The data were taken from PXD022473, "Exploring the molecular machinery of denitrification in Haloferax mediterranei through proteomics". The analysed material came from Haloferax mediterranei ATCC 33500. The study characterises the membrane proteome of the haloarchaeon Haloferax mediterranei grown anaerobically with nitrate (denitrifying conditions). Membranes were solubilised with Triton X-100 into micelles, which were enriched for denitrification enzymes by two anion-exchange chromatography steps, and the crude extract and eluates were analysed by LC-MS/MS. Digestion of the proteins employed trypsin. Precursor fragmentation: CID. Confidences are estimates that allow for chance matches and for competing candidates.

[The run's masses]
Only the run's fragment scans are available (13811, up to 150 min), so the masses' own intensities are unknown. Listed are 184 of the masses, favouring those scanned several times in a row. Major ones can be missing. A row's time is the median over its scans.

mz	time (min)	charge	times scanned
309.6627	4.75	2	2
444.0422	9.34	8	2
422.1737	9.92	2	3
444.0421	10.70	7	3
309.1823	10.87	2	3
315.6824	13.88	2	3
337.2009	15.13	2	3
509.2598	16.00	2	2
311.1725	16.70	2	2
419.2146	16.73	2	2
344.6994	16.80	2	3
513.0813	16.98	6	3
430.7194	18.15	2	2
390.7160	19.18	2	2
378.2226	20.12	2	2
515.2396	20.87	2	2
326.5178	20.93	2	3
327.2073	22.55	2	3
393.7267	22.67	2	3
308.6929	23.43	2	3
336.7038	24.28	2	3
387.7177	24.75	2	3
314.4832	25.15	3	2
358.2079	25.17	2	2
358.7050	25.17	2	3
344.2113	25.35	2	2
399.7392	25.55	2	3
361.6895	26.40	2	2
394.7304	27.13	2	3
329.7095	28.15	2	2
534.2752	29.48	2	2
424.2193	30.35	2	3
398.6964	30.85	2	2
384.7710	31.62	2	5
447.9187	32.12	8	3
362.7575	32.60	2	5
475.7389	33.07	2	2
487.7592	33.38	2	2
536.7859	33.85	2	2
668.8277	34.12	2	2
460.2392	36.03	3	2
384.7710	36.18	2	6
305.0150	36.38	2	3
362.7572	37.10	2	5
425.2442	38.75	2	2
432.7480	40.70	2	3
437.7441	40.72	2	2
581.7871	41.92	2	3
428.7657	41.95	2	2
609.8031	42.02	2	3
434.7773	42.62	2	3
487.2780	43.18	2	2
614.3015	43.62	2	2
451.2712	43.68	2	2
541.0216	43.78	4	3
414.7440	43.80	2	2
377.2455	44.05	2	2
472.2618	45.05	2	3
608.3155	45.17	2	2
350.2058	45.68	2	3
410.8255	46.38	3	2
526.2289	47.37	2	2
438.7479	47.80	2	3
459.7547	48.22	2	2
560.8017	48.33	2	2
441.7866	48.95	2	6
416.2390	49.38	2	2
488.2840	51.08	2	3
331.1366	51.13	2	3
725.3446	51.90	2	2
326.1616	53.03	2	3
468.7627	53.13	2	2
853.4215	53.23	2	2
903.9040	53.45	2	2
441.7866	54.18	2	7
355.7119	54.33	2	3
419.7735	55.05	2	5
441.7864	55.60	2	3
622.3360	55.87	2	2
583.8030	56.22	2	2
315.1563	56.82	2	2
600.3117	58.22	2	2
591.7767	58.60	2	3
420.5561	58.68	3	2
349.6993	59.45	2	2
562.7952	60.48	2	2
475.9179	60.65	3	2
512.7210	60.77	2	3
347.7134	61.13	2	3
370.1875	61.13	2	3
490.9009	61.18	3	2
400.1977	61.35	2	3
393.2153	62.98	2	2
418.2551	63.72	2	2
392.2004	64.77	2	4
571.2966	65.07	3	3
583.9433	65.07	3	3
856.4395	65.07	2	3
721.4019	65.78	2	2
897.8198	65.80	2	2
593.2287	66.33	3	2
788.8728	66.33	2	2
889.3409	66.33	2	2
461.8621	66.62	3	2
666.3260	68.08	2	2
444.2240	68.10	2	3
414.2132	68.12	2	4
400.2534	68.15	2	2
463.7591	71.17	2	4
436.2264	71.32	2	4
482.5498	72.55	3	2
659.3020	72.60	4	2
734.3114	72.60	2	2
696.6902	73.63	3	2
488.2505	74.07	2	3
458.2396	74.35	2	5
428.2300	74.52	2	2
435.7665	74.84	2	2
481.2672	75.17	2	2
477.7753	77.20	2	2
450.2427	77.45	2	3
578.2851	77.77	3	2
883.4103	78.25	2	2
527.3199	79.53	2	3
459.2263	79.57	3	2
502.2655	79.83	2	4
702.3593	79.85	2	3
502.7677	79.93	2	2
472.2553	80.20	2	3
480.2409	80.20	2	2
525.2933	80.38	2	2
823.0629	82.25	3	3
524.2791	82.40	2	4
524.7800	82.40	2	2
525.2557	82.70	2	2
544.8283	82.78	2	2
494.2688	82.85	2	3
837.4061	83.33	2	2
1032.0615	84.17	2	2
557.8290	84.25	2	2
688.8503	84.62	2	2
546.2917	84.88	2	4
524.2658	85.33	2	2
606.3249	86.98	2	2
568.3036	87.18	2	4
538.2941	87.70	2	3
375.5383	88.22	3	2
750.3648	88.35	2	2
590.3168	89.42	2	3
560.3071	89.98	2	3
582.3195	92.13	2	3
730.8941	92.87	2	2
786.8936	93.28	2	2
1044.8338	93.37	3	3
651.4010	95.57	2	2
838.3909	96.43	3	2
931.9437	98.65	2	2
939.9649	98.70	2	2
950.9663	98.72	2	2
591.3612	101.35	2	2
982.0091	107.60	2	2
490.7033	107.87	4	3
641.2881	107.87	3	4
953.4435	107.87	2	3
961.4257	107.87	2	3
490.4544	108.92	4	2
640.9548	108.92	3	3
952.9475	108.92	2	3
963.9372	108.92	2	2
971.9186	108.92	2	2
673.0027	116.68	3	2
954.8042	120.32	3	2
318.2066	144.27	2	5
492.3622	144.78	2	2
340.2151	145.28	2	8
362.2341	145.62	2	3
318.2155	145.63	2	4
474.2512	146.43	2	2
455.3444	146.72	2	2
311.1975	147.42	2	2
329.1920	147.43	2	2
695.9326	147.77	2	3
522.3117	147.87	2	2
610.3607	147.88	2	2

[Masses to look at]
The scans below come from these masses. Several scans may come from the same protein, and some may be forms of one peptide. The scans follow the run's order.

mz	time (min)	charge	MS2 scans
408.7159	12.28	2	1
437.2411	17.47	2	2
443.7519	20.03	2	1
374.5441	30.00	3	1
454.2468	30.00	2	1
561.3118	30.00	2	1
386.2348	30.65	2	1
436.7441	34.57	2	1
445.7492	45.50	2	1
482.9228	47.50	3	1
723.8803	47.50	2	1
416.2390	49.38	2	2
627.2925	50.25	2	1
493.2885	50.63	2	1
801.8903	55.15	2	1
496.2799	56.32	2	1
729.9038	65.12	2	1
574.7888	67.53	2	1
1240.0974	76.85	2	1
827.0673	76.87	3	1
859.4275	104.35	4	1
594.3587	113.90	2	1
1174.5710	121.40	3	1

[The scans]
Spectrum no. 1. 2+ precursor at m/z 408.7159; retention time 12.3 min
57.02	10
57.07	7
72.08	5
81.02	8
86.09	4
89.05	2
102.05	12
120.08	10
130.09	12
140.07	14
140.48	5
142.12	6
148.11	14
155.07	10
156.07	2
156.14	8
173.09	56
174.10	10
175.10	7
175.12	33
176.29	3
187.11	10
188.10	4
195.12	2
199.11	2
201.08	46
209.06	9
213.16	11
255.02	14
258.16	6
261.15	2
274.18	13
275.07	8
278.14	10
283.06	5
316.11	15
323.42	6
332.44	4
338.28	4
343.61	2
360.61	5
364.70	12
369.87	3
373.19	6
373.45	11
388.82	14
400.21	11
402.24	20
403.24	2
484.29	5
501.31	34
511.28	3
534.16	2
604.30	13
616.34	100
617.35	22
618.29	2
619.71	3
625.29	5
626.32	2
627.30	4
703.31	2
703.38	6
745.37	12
Rank 1: AEDVQVR [probable]
Source protein: Hsp20 type chaperone (hsp20, I3R2I7)
Assignments:
175.12	y1
274.18	y2
402.24	y3
501.31	y4
616.34	y5
745.37	y6
373.19	y6++
201.08	b2
316.11	b3
484.29	y4-NH3
625.29	b6-NH3
173.09	a2
400.21	prec-NH3++
72.08	imm. V

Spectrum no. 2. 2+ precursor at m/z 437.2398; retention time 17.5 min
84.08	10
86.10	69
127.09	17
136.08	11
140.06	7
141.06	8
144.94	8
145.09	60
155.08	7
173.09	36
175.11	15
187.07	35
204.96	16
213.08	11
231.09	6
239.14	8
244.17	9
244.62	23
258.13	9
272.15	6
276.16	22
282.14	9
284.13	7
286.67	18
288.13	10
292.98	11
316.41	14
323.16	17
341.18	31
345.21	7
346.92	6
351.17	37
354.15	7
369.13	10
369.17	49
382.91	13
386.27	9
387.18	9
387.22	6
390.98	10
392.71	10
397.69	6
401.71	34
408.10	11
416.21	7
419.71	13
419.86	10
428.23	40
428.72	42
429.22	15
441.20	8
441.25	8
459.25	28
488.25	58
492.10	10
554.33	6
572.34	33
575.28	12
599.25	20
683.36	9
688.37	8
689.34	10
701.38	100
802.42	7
Rank 1: none found

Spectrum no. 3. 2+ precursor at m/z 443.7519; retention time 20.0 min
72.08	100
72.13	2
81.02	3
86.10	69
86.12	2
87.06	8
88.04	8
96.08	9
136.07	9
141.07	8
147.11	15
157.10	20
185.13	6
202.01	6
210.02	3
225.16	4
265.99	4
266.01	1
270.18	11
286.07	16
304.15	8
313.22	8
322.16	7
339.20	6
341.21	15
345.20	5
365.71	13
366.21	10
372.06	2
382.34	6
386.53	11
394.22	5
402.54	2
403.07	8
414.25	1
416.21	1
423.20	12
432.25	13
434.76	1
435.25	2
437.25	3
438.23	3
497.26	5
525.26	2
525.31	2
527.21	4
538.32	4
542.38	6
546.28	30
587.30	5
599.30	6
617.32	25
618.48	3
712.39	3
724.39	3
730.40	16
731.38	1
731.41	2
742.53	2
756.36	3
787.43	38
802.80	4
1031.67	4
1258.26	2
Rank 1: VGLANSPTK [secure]
Source protein: Electron transfer flavoprotein alpha/beta-subunit (fixA, I3R5W3)
Assignments:
147.11	y1
345.20	y3
432.25	y4
546.28	y5
617.32	y6
730.40	y7
365.71	y7++
787.43	y8
394.22	y8++
157.10	b2
270.18	b3
341.21	b4
599.30	y6-H2O
712.39	y7-H2O
437.25	b5-H2O
438.23	b5-NH3
525.26	b6-NH3
313.22	a4
185.13	int. LA
72.08	imm. V
86.10	imm. L/I

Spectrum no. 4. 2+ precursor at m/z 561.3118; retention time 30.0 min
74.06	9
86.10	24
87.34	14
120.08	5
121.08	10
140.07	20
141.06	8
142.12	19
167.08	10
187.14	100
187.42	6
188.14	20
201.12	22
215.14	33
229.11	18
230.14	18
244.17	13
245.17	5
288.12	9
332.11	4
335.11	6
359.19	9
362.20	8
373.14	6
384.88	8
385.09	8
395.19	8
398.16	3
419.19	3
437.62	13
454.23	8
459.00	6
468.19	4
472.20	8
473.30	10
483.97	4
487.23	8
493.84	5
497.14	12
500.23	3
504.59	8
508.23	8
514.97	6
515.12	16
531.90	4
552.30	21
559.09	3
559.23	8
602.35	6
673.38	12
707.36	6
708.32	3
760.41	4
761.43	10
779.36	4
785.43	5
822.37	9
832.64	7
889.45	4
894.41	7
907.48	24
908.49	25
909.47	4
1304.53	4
Rank 1: TIFSAETKPK [secure]
Source protein: Phosphate ABC transporter periplasmic substrate-binding protein (pstS2, I3R759)
Assignments:
244.17	y2
473.30	y4
602.35	y5
673.38	y6
760.41	y7
907.48	y8
215.14	b2
362.20	b3
74.06	a1
187.14	a2
552.30	prec-H2O++
288.12	int. SAE
359.19	int. ETK
86.10	imm. L/I
120.08	imm. F
908.49	y8 isotope

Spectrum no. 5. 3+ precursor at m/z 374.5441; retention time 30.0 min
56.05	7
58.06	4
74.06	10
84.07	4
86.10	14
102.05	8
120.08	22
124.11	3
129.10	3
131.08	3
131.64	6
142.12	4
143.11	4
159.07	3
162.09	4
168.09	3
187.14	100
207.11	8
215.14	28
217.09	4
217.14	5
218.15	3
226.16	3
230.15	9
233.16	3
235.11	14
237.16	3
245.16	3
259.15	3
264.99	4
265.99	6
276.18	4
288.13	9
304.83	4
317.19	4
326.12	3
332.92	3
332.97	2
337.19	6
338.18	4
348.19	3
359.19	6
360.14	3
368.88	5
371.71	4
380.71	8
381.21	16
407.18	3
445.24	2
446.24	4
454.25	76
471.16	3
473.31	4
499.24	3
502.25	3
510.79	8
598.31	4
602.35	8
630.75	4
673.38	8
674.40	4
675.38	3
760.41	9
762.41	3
Same neutral mass as scan 4, in a different charge state and at about the same time. The peaks in common include scan 4's b2, y4, y5, y6 and y7.
Rank 1: TIFSAETKPK [secure]
Source protein: Phosphate ABC transporter periplasmic substrate-binding protein (pstS2, I3R759)
Assignments:
74.06	y1++
473.31	y4
237.16	y4++
602.35	y5
673.38	y6
760.41	y7
380.71	y7++
454.25	y8++
510.79	y9++
215.14	b2
129.10	y1-H2O
371.71	y7-H2O++
445.24	y8-H2O++
187.14	a2
159.07	int. SA
207.11	int. FS-CO
217.09	int. FS-H2O
235.11	int. FS
348.19	int. IFS
86.10	imm. L/I
102.05	imm. E
120.08	imm. F

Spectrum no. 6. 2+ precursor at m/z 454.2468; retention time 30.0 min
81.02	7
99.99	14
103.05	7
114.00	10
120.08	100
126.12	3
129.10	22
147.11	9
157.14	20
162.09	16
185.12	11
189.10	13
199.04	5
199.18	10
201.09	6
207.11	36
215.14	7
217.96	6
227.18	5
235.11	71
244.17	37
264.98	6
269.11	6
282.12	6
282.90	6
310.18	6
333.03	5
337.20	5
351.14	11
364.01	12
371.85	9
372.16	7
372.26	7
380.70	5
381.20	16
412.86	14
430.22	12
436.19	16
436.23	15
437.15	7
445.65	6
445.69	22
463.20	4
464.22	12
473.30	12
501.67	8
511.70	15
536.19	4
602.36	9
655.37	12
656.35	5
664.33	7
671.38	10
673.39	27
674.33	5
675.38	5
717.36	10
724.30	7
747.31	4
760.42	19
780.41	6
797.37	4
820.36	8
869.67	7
Against scan 4, this peptide measures about 214.13 Da lighter. Shared peaks include scan 4's y2, y4, y6 and y7.
Rank 1: FSAETKPK [secure]
Source protein: Phosphate ABC transporter periplasmic substrate-binding protein (pstS2, I3R759)
Assignments:
147.11	y1
244.17	y2
372.26	y3
473.30	y4
673.39	y6
337.20	y6++
760.42	y7
235.11	b2
664.33	b6
381.20	b7++
129.10	y1-H2O
655.37	y6-H2O
656.35	y6-NH3
207.11	a2
120.08	imm. F

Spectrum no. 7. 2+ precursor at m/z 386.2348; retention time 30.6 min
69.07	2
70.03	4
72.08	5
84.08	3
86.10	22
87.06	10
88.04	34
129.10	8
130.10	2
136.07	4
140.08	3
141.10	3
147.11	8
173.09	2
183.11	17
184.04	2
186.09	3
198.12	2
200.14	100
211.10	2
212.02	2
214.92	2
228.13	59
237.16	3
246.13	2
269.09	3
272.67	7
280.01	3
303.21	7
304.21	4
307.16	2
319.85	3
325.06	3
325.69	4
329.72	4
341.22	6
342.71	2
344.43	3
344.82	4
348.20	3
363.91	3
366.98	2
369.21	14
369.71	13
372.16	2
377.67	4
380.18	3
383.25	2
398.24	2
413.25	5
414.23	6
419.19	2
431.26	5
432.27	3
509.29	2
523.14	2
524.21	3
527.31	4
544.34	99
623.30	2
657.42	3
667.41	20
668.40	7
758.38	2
Rank 1: NIIQGVK [probable]
Source protein: Phosphate ABC transporter periplasmic substrate-binding protein (pstS2, I3R759)
Assignments:
147.11	y1
303.21	y3
431.26	y4
544.34	y5
272.67	y5++
657.42	y6
228.13	b2
341.22	b3
414.23	y4-NH3
527.31	y5-NH3
87.06	a1
200.14	a2
186.09	int. QG
398.24	int. IQGV
72.08	imm. V
84.08	imm. K-NH3
86.10	imm. L/I

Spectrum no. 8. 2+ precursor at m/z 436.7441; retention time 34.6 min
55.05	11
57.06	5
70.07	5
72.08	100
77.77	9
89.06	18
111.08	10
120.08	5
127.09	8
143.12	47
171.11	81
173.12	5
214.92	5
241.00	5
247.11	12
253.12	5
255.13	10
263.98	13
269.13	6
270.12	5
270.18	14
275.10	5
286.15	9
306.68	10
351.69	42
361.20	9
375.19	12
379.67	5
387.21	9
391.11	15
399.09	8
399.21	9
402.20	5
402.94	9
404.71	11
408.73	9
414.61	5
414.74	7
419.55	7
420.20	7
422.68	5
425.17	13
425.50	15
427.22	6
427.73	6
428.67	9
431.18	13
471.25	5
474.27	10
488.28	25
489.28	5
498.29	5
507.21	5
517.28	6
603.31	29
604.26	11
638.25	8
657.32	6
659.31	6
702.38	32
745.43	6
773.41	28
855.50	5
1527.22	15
Rank 1: VAVDLAER [secure]
Source protein: Universal stress protein (C439_11218, M0ISR4)
Assignments:
488.28	y4
603.31	y5
702.38	y6
351.69	y6++
773.41	y7
387.21	y7++
171.11	b2
270.18	b3
498.29	b5
286.15	y2-H2O
471.25	y4-NH3
143.12	a2
72.08	imm. V

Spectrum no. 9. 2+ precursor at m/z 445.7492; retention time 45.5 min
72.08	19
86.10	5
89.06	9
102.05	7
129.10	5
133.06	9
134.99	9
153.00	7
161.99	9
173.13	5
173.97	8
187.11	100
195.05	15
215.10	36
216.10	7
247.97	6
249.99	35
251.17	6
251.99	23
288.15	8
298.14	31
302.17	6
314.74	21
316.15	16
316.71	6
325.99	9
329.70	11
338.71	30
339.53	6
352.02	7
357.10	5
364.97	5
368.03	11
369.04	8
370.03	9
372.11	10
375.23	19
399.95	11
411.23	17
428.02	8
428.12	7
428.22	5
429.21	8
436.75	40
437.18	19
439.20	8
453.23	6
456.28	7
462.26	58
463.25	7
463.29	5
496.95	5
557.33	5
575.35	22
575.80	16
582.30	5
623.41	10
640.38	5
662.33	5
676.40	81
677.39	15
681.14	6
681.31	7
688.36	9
Rank 1: DVTLSSLR [probable]
Source protein: ABC transporter ATP-binding protein (mdlB, I3R1V2)
Assignments:
375.23	y3
462.26	y4
575.35	y5
676.40	y6
338.71	y6++
215.10	b2
316.15	b3
329.70	y6-H2O++
298.14	b3-H2O
411.23	b4-H2O
187.11	a2
288.15	a3
436.75	prec-H2O++
302.17	int. TLS
72.08	imm. V
86.10	imm. L/I

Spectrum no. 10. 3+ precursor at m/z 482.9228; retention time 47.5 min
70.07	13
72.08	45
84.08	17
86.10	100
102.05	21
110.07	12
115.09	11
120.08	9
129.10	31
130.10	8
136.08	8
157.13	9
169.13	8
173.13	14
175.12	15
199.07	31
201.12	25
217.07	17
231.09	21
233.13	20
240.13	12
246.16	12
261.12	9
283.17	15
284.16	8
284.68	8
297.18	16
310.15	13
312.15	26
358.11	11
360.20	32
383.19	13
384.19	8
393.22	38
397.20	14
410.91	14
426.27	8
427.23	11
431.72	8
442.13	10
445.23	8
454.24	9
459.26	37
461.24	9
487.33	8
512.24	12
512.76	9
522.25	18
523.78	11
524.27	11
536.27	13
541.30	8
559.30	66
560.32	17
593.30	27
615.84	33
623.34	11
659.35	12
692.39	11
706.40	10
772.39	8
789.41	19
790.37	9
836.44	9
Rank 1: ESLAEKPVAEFAR [secure]
Source protein: Phosphate ABC transporter periplasmic substrate-binding protein (pstS2, I3R759)
Assignments:
175.12	y1
246.16	y2
393.22	y3
593.30	y5
692.39	y6
789.41	y7
459.26	y8++
523.78	y9++
559.30	y10++
615.84	y11++
659.35	y12++
772.39	y7-NH3
199.07	b2-H2O
312.15	b3-H2O
383.19	b4-H2O
512.24	b5-H2O
836.44	b8-H2O
454.24	b9-H2O++
102.05	a1
201.12	int. SL
397.20	int. PVAE
70.07	imm. P
72.08	imm. V
86.10	imm. L/I
120.08	imm. F

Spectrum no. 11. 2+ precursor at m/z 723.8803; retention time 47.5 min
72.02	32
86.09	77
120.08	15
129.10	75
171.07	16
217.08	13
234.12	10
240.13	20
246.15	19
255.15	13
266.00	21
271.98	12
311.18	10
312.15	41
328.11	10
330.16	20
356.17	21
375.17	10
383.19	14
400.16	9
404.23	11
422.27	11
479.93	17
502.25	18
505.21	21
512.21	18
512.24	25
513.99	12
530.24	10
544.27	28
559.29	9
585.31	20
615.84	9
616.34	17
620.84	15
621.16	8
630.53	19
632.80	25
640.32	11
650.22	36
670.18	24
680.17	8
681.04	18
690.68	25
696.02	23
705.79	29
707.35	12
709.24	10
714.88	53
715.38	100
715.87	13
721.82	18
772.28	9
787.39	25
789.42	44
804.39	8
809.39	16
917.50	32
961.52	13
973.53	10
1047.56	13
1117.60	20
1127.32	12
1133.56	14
The same neutral mass as scan 10, at another charge and at about the same time. Recurring here: scan 10's y2, y7, y10++ and y11++.
Rank 1: ESLAEKPVAEFAR [probable]
Source protein: Phosphate ABC transporter periplasmic substrate-binding protein (pstS2, I3R759)
Assignments:
246.15	y2
789.42	y7
917.50	y8
1117.60	y10
559.29	y10++
615.84	y11++
217.08	b2
330.16	b3
530.24	b5
312.15	b3-H2O
383.19	b4-H2O
512.24	b5-H2O
640.32	b6-H2O
502.25	a5
714.88	prec-H2O++
715.38	prec-NH3++
86.09	imm. L/I

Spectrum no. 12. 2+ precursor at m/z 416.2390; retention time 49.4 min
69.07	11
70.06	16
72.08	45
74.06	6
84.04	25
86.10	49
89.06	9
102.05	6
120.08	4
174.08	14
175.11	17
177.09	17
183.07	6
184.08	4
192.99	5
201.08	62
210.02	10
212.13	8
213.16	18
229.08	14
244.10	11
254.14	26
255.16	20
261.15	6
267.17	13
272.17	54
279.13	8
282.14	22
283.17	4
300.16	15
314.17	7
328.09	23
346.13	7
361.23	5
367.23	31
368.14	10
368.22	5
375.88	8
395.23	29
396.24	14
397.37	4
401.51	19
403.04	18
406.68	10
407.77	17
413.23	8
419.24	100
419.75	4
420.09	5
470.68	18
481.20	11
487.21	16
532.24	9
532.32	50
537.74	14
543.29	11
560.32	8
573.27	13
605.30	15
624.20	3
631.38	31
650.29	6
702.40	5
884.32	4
Rank 1: EAVLFPR [probable]
Source protein: Aspartate--tRNA(Asp/Asn) ligase (aspS, I3R2A4)
Assignments:
272.17	y2
419.24	y3
532.32	y4
631.38	y5
300.16	b3
560.32	b5
183.07	b2-H2O
282.14	b3-H2O
395.23	b4-H2O
70.06	imm. P
72.08	imm. V
84.04	imm. E-H2O
86.10	imm. L/I

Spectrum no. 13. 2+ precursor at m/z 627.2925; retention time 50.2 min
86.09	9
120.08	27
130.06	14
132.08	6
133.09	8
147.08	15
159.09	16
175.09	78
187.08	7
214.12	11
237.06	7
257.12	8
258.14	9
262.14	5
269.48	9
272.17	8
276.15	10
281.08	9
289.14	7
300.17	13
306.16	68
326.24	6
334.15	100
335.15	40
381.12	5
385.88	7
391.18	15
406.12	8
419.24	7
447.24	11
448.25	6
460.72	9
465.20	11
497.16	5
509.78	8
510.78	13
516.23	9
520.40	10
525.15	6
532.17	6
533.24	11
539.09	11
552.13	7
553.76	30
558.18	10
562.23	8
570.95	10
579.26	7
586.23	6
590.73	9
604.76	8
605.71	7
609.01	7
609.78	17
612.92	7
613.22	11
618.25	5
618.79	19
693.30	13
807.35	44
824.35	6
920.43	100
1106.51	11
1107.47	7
Rank 1: FWLNNSTDEK [secure]
Source protein: Phosphate ABC transporter periplasmic substrate-binding protein (pstS2, I3R759)
Assignments:
391.18	y3
579.26	y5
693.30	y6
807.35	y7
920.43	y8
460.72	y8++
1106.51	y9
553.76	y9++
334.15	b2
447.24	b3
1107.47	b9
258.14	y2-H2O
562.23	y5-NH3
306.16	a2
419.24	a3
86.09	imm. L/I
120.08	imm. F
159.09	imm. W

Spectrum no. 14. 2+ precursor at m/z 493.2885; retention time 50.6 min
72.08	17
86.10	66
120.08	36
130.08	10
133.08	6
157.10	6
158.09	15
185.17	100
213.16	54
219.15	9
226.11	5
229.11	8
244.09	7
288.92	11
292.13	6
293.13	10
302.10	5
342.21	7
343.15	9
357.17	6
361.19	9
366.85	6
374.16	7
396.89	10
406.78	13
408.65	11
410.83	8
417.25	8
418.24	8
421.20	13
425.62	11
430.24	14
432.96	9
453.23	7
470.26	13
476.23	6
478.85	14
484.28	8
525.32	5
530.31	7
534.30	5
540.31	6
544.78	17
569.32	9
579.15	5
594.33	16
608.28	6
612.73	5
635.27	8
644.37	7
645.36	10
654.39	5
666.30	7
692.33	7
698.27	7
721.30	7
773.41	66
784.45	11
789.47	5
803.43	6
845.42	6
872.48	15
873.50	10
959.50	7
Rank 1: IVENLLER [probable]
Source protein: ATP-binding cassette domain-containing protein (HFX_1078, I3R3I4)
Assignments:
417.25	y3
644.37	y5
773.41	y6
872.48	y7
213.16	b2
342.21	b3
569.32	b5
158.09	y1-NH3
185.17	a2
484.28	prec-H2O++
229.11	int. VE
72.08	imm. V
86.10	imm. L/I

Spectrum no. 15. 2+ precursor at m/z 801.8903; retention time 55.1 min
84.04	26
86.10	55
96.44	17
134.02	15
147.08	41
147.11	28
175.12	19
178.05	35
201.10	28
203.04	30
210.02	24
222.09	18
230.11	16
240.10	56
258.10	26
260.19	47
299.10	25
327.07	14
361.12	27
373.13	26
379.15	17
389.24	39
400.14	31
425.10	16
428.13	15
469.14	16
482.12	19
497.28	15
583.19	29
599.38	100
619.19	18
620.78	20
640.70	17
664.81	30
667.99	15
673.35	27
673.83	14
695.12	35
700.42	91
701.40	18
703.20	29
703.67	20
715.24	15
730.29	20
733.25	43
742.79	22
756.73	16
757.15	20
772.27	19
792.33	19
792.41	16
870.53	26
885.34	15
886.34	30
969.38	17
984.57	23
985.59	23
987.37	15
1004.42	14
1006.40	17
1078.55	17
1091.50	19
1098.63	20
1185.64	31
Rank 1: EQC[+57.0215]SNNGITPLELK [secure]
Source protein: Phosphate ABC transporter periplasmic substrate-binding protein (pstS2, I3R759)
Assignments:
147.11	y1
260.19	y2
389.24	y3
599.38	y5
700.42	y6
870.53	y8
984.57	y9
1098.63	y10
1185.64	y11
673.35	y12++
733.25	b6
1004.42	b9
240.10	b2-H2O
715.24	b6-H2O
772.27	b7-H2O
885.34	b8-H2O
886.34	b8-NH3
987.37	b9-NH3
230.11	a2
84.04	imm. E-H2O
86.10	imm. L/I

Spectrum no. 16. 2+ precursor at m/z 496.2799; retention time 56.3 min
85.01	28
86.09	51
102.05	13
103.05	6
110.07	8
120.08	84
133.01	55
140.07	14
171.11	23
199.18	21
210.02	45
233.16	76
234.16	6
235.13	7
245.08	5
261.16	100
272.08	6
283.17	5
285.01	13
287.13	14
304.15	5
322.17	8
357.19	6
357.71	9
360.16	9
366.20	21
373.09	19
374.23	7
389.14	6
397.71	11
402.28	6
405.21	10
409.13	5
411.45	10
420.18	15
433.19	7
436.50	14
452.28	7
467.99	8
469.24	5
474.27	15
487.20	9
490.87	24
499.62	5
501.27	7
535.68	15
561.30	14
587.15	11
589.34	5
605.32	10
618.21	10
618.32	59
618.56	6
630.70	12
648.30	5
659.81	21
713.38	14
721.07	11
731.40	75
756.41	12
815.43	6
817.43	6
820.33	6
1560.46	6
Rank 1: FLIGSVAER [secure]
Source protein: Universal stress protein (C439_11218, M0ISR4)
Assignments:
474.27	y4
561.30	y5
618.32	y6
731.40	y7
366.20	y7++
261.16	b2
817.43	b8
287.13	y2-NH3
357.19	y3-H2O
713.38	y7-H2O
233.16	a2
171.11	int. IG
86.09	imm. L/I
120.08	imm. F

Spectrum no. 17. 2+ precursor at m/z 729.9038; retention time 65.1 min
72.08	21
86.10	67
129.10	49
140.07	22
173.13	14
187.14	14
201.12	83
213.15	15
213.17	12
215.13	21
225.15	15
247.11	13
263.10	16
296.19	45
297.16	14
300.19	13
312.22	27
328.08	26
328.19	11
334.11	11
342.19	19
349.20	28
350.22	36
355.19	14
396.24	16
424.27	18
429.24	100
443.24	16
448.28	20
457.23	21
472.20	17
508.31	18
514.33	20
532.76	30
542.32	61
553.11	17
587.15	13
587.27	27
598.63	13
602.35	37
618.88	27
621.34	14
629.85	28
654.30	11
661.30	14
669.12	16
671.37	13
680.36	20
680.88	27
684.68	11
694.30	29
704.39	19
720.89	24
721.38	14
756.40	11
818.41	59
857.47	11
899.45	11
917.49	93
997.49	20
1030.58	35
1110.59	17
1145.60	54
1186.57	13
Rank 1: VTIDIVDTPGVTTK [secure]
Source protein: GTP-binding protein (gbp3, I3R8Y6)
Assignments:
448.28	y4
602.35	y6
917.49	y9
1030.58	y10
1145.60	y11
629.85	y12++
429.24	b4
542.32	b5
756.40	b7
857.47	b8
1110.59	b11
129.10	y1-H2O
621.34	y12-NH3++
671.37	y13-H2O++
173.13	a2
720.89	prec-H2O++
721.38	prec-NH3++
328.19	int. DIV
72.08	imm. V
86.10	imm. L/I

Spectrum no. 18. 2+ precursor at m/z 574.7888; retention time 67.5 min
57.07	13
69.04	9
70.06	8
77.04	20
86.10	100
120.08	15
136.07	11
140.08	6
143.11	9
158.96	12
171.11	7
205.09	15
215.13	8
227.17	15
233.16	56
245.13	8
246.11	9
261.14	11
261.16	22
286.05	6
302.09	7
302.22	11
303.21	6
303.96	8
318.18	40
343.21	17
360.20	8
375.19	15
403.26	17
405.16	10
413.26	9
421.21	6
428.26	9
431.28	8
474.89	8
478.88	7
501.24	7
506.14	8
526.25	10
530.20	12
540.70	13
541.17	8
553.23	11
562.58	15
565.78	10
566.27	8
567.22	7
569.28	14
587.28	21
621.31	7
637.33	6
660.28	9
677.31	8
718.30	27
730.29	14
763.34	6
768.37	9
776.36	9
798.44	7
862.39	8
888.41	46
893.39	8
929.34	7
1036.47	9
Rank 1: IFGLMDEPAR [probable]
Source protein: ABC transporter ATP-binding protein (mdlB, I3R1V2)
Assignments:
343.21	y3
587.28	y5
888.41	y8
261.16	b2
318.18	b3
413.26	b4-H2O
233.16	a2
565.78	prec-H2O++
566.27	prec-NH3++
86.10	imm. L/I
120.08	imm. F

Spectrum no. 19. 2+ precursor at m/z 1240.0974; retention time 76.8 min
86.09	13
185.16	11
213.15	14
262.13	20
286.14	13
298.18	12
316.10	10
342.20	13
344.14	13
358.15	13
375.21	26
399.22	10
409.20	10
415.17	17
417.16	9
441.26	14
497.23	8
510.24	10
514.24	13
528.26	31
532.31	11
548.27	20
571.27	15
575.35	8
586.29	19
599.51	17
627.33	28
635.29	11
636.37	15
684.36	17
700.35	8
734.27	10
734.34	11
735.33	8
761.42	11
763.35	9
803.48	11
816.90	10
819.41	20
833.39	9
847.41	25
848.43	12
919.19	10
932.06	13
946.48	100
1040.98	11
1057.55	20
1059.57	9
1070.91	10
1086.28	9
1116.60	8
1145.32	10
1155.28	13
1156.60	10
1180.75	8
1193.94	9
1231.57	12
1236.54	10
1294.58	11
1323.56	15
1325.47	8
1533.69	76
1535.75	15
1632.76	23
Rank 1: IVADEVGYVPLSEDTQQEMLDK [probable]
Source protein: Phosphate ABC transporter periplasmic substrate-binding protein (pstS2, I3R759)
Assignments:
262.13	y2
375.21	y3
635.29	y5
763.35	y6
1236.54	y10
1323.56	y11
1533.69	y13
1632.76	y14
816.90	y14++
1040.98	y18++
399.22	b4
528.26	b5
627.33	b6
684.36	b7
847.41	b8
946.48	b9
1156.60	b11
819.41	a8
1231.57	prec-NH3++
286.14	int. VAD

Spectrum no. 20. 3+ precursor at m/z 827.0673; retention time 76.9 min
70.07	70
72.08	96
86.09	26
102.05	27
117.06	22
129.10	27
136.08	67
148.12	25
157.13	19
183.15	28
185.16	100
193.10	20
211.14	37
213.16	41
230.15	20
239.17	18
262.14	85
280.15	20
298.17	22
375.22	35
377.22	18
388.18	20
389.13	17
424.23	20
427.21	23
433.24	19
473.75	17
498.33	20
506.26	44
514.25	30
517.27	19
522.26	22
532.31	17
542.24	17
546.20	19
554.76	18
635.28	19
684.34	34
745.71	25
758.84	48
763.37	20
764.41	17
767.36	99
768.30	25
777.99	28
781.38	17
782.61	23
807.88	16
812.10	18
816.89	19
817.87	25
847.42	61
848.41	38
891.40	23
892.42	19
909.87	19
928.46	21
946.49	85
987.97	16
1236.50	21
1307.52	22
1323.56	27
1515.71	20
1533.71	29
The same neutral mass as scan 19, in a different charge state and at about the same time. Recurring here: that scan's b8, b9, y2, y3, y6, y11, y13 and y14++.
Rank 1: IVADEVGYVPLSEDTQQEMLDK [probable]
Source protein: Phosphate ABC transporter periplasmic substrate-binding protein (pstS2, I3R759)
Assignments:
262.14	y2
375.22	y3
506.26	y4
763.37	y6
1323.56	y11
1533.71	y13
767.36	y13++
816.89	y14++
213.16	b2
684.34	b7
847.42	b8
946.49	b9
1515.71	y13-H2O
758.84	y13-NH3++
807.88	y14-H2O++
928.46	b9-H2O
185.16	a2
70.07	imm. P
72.08	imm. V
102.05	imm. E
136.08	imm. Y

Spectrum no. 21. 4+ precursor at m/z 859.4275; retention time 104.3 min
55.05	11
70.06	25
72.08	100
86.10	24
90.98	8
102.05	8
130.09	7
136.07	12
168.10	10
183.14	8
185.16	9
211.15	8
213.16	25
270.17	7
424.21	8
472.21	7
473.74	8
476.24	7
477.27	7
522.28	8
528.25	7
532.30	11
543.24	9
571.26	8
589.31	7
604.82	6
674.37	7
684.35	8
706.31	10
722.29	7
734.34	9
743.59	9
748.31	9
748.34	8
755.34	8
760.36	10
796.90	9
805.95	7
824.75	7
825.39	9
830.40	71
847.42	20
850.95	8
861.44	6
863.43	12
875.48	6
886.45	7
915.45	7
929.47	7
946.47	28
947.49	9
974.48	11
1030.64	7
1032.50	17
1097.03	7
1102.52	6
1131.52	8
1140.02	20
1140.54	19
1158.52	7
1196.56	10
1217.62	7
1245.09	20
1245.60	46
Relative to scan 19, the neutral mass is about 955.50 Da heavier. Shared peaks include that scan's b5, b7, b8 and b9. Moved by the same mass: scan 19's y2 to 1217.62 (y11 here).
Rank 1: IVADEVGYVPLSEDTQQEMLDKLNSAIEEAK [probable]
Source protein: Phosphate ABC transporter periplasmic substrate-binding protein (pstS2, I3R759)
Assignments:
476.24	y4
589.31	y5
861.44	y8
1217.62	y11
974.48	y17++
1140.02	y20++
760.36	y20+++
1196.56	y21++
1245.09	y22++
830.40	y22+++
863.43	y23+++
213.16	b2
528.25	b5
684.35	b7
847.42	b8
946.47	b9
130.09	y1-NH3
915.45	y16-NH3++
1131.52	y20-NH3++
185.16	a2
70.06	imm. P
72.08	imm. V
86.10	imm. L/I
102.05	imm. E
136.07	imm. Y
1245.60	y22++ isotope

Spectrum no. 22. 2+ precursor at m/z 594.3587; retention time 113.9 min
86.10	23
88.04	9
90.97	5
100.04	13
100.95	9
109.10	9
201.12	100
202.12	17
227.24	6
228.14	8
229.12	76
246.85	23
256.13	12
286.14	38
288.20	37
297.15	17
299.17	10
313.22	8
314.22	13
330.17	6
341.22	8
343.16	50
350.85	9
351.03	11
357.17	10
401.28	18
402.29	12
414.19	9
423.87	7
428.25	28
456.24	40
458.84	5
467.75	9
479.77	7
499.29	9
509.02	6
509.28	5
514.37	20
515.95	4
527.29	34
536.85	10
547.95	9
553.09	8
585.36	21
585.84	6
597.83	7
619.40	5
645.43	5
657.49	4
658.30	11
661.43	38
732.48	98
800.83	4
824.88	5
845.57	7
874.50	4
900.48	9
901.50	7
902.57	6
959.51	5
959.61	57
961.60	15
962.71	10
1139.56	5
Rank 1: DLGGIAFLILR [secure]
Source protein: Aspartate--tRNA(Asp/Asn) ligase (aspS, I3R2A4)
Assignments:
288.20	y2
514.37	y4
661.43	y5
732.48	y6
845.57	y7
902.57	y8
959.61	y9
536.85	y10++
229.12	b2
286.14	b3
343.16	b4
456.24	b5
527.29	b6
509.28	b6-H2O
201.12	a2
428.25	a5
585.36	prec-H2O++
585.84	prec-NH3++
341.22	int. LGGI
86.10	imm. L/I

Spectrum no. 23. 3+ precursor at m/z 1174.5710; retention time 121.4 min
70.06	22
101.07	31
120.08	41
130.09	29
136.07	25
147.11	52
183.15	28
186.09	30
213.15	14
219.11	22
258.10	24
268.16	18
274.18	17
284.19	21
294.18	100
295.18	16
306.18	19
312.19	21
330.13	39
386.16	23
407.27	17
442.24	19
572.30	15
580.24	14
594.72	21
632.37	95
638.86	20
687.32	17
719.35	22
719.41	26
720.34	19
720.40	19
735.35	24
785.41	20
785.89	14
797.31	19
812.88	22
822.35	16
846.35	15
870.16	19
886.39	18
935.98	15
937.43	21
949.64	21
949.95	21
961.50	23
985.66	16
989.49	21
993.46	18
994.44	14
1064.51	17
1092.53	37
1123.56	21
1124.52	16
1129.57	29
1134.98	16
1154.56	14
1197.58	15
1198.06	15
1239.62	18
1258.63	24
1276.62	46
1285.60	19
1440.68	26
Rank 1: IVATGTEGGTELFPITYFGQEAFMNQSPQLFK [probable]
Source protein: Aspartate--tRNA(Asp/Asn) ligase (aspS, I3R2A4)
Assignments:
147.11	y1
294.18	y2
407.27	y3
632.37	y5
719.41	y6
961.50	y8
1092.53	y9
1239.62	y10
720.34	y12++
812.88	y14++
1123.56	y19++
284.19	b3
1129.57	b12
1276.62	b13
130.09	y1-NH3
1258.63	b13-H2O
70.06	imm. P
101.07	imm. Q
120.08	imm. F
136.07	imm. Y

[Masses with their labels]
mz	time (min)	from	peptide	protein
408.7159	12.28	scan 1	AEDVQVR	hsp20
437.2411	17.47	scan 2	unassigned	-
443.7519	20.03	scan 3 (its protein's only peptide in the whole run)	VGLANSPTK	fixA (rests on one peptide)
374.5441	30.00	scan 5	TIFSAETKPK	pstS2
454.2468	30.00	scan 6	FSAETKPK	pstS2
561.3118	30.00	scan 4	TIFSAETKPK	pstS2
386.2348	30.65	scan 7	NIIQGVK	pstS2
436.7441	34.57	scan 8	VAVDLAER	Universal stress protein (M0ISR4)
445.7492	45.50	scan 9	DVTLSSLR	mdlB
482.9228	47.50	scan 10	ESLAEKPVAEFAR	pstS2
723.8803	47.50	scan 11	ESLAEKPVAEFAR	pstS2
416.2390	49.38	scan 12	EAVLFPR	aspS
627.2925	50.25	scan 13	FWLNNSTDEK	pstS2
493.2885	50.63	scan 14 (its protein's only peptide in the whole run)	IVENLLER	ATP-binding cassette domain-containing protein (I3R3I4) (rests on one peptide)
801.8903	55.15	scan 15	EQC[+57.0215]SNNGITPLELK	pstS2
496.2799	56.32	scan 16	FLIGSVAER	Universal stress protein (M0ISR4)
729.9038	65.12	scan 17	VTIDIVDTPGVTTK	gbp3
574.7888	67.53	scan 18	IFGLMDEPAR	mdlB
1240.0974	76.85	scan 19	IVADEVGYVPLSEDTQQEMLDK	pstS2
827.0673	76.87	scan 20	IVADEVGYVPLSEDTQQEMLDK	pstS2
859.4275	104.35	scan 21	IVADEVGYVPLSEDTQQEMLDKLNSAIEEAK	pstS2
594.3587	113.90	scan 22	DLGGIAFLILR	aspS
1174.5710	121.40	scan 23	IVATGTEGGTELFPITYFGQEAFMNQSPQLFK	aspS

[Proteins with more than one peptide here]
- Scans 4, 5, 6, 7, 10, 11, 13, 15, 19, 20 and 21: 8 peptides of Phosphate ABC transporter periplasmic substrate-binding protein (pstS2, I3R759). These scans cover residues 123-136, 164-173, 226-232 and 291-344 of its 344 residues.
- Scans 8 and 16: 2 peptides of Universal stress protein (C439_11218, M0ISR4). These scans cover residues 30-37 and 125-133 of its 162 residues.
- Scans 9 and 18: 2 peptides of ABC transporter ATP-binding protein (mdlB, I3R1V2). These scans cover residues 357-366 and 449-456 of its 645 residues.
- Scans 12, 22 and 23: 3 peptides of Aspartate--tRNA(Asp/Asn) ligase (aspS, I3R2A4). These scans cover residues 27-37, 161-192 and 421-427 of its 434 residues.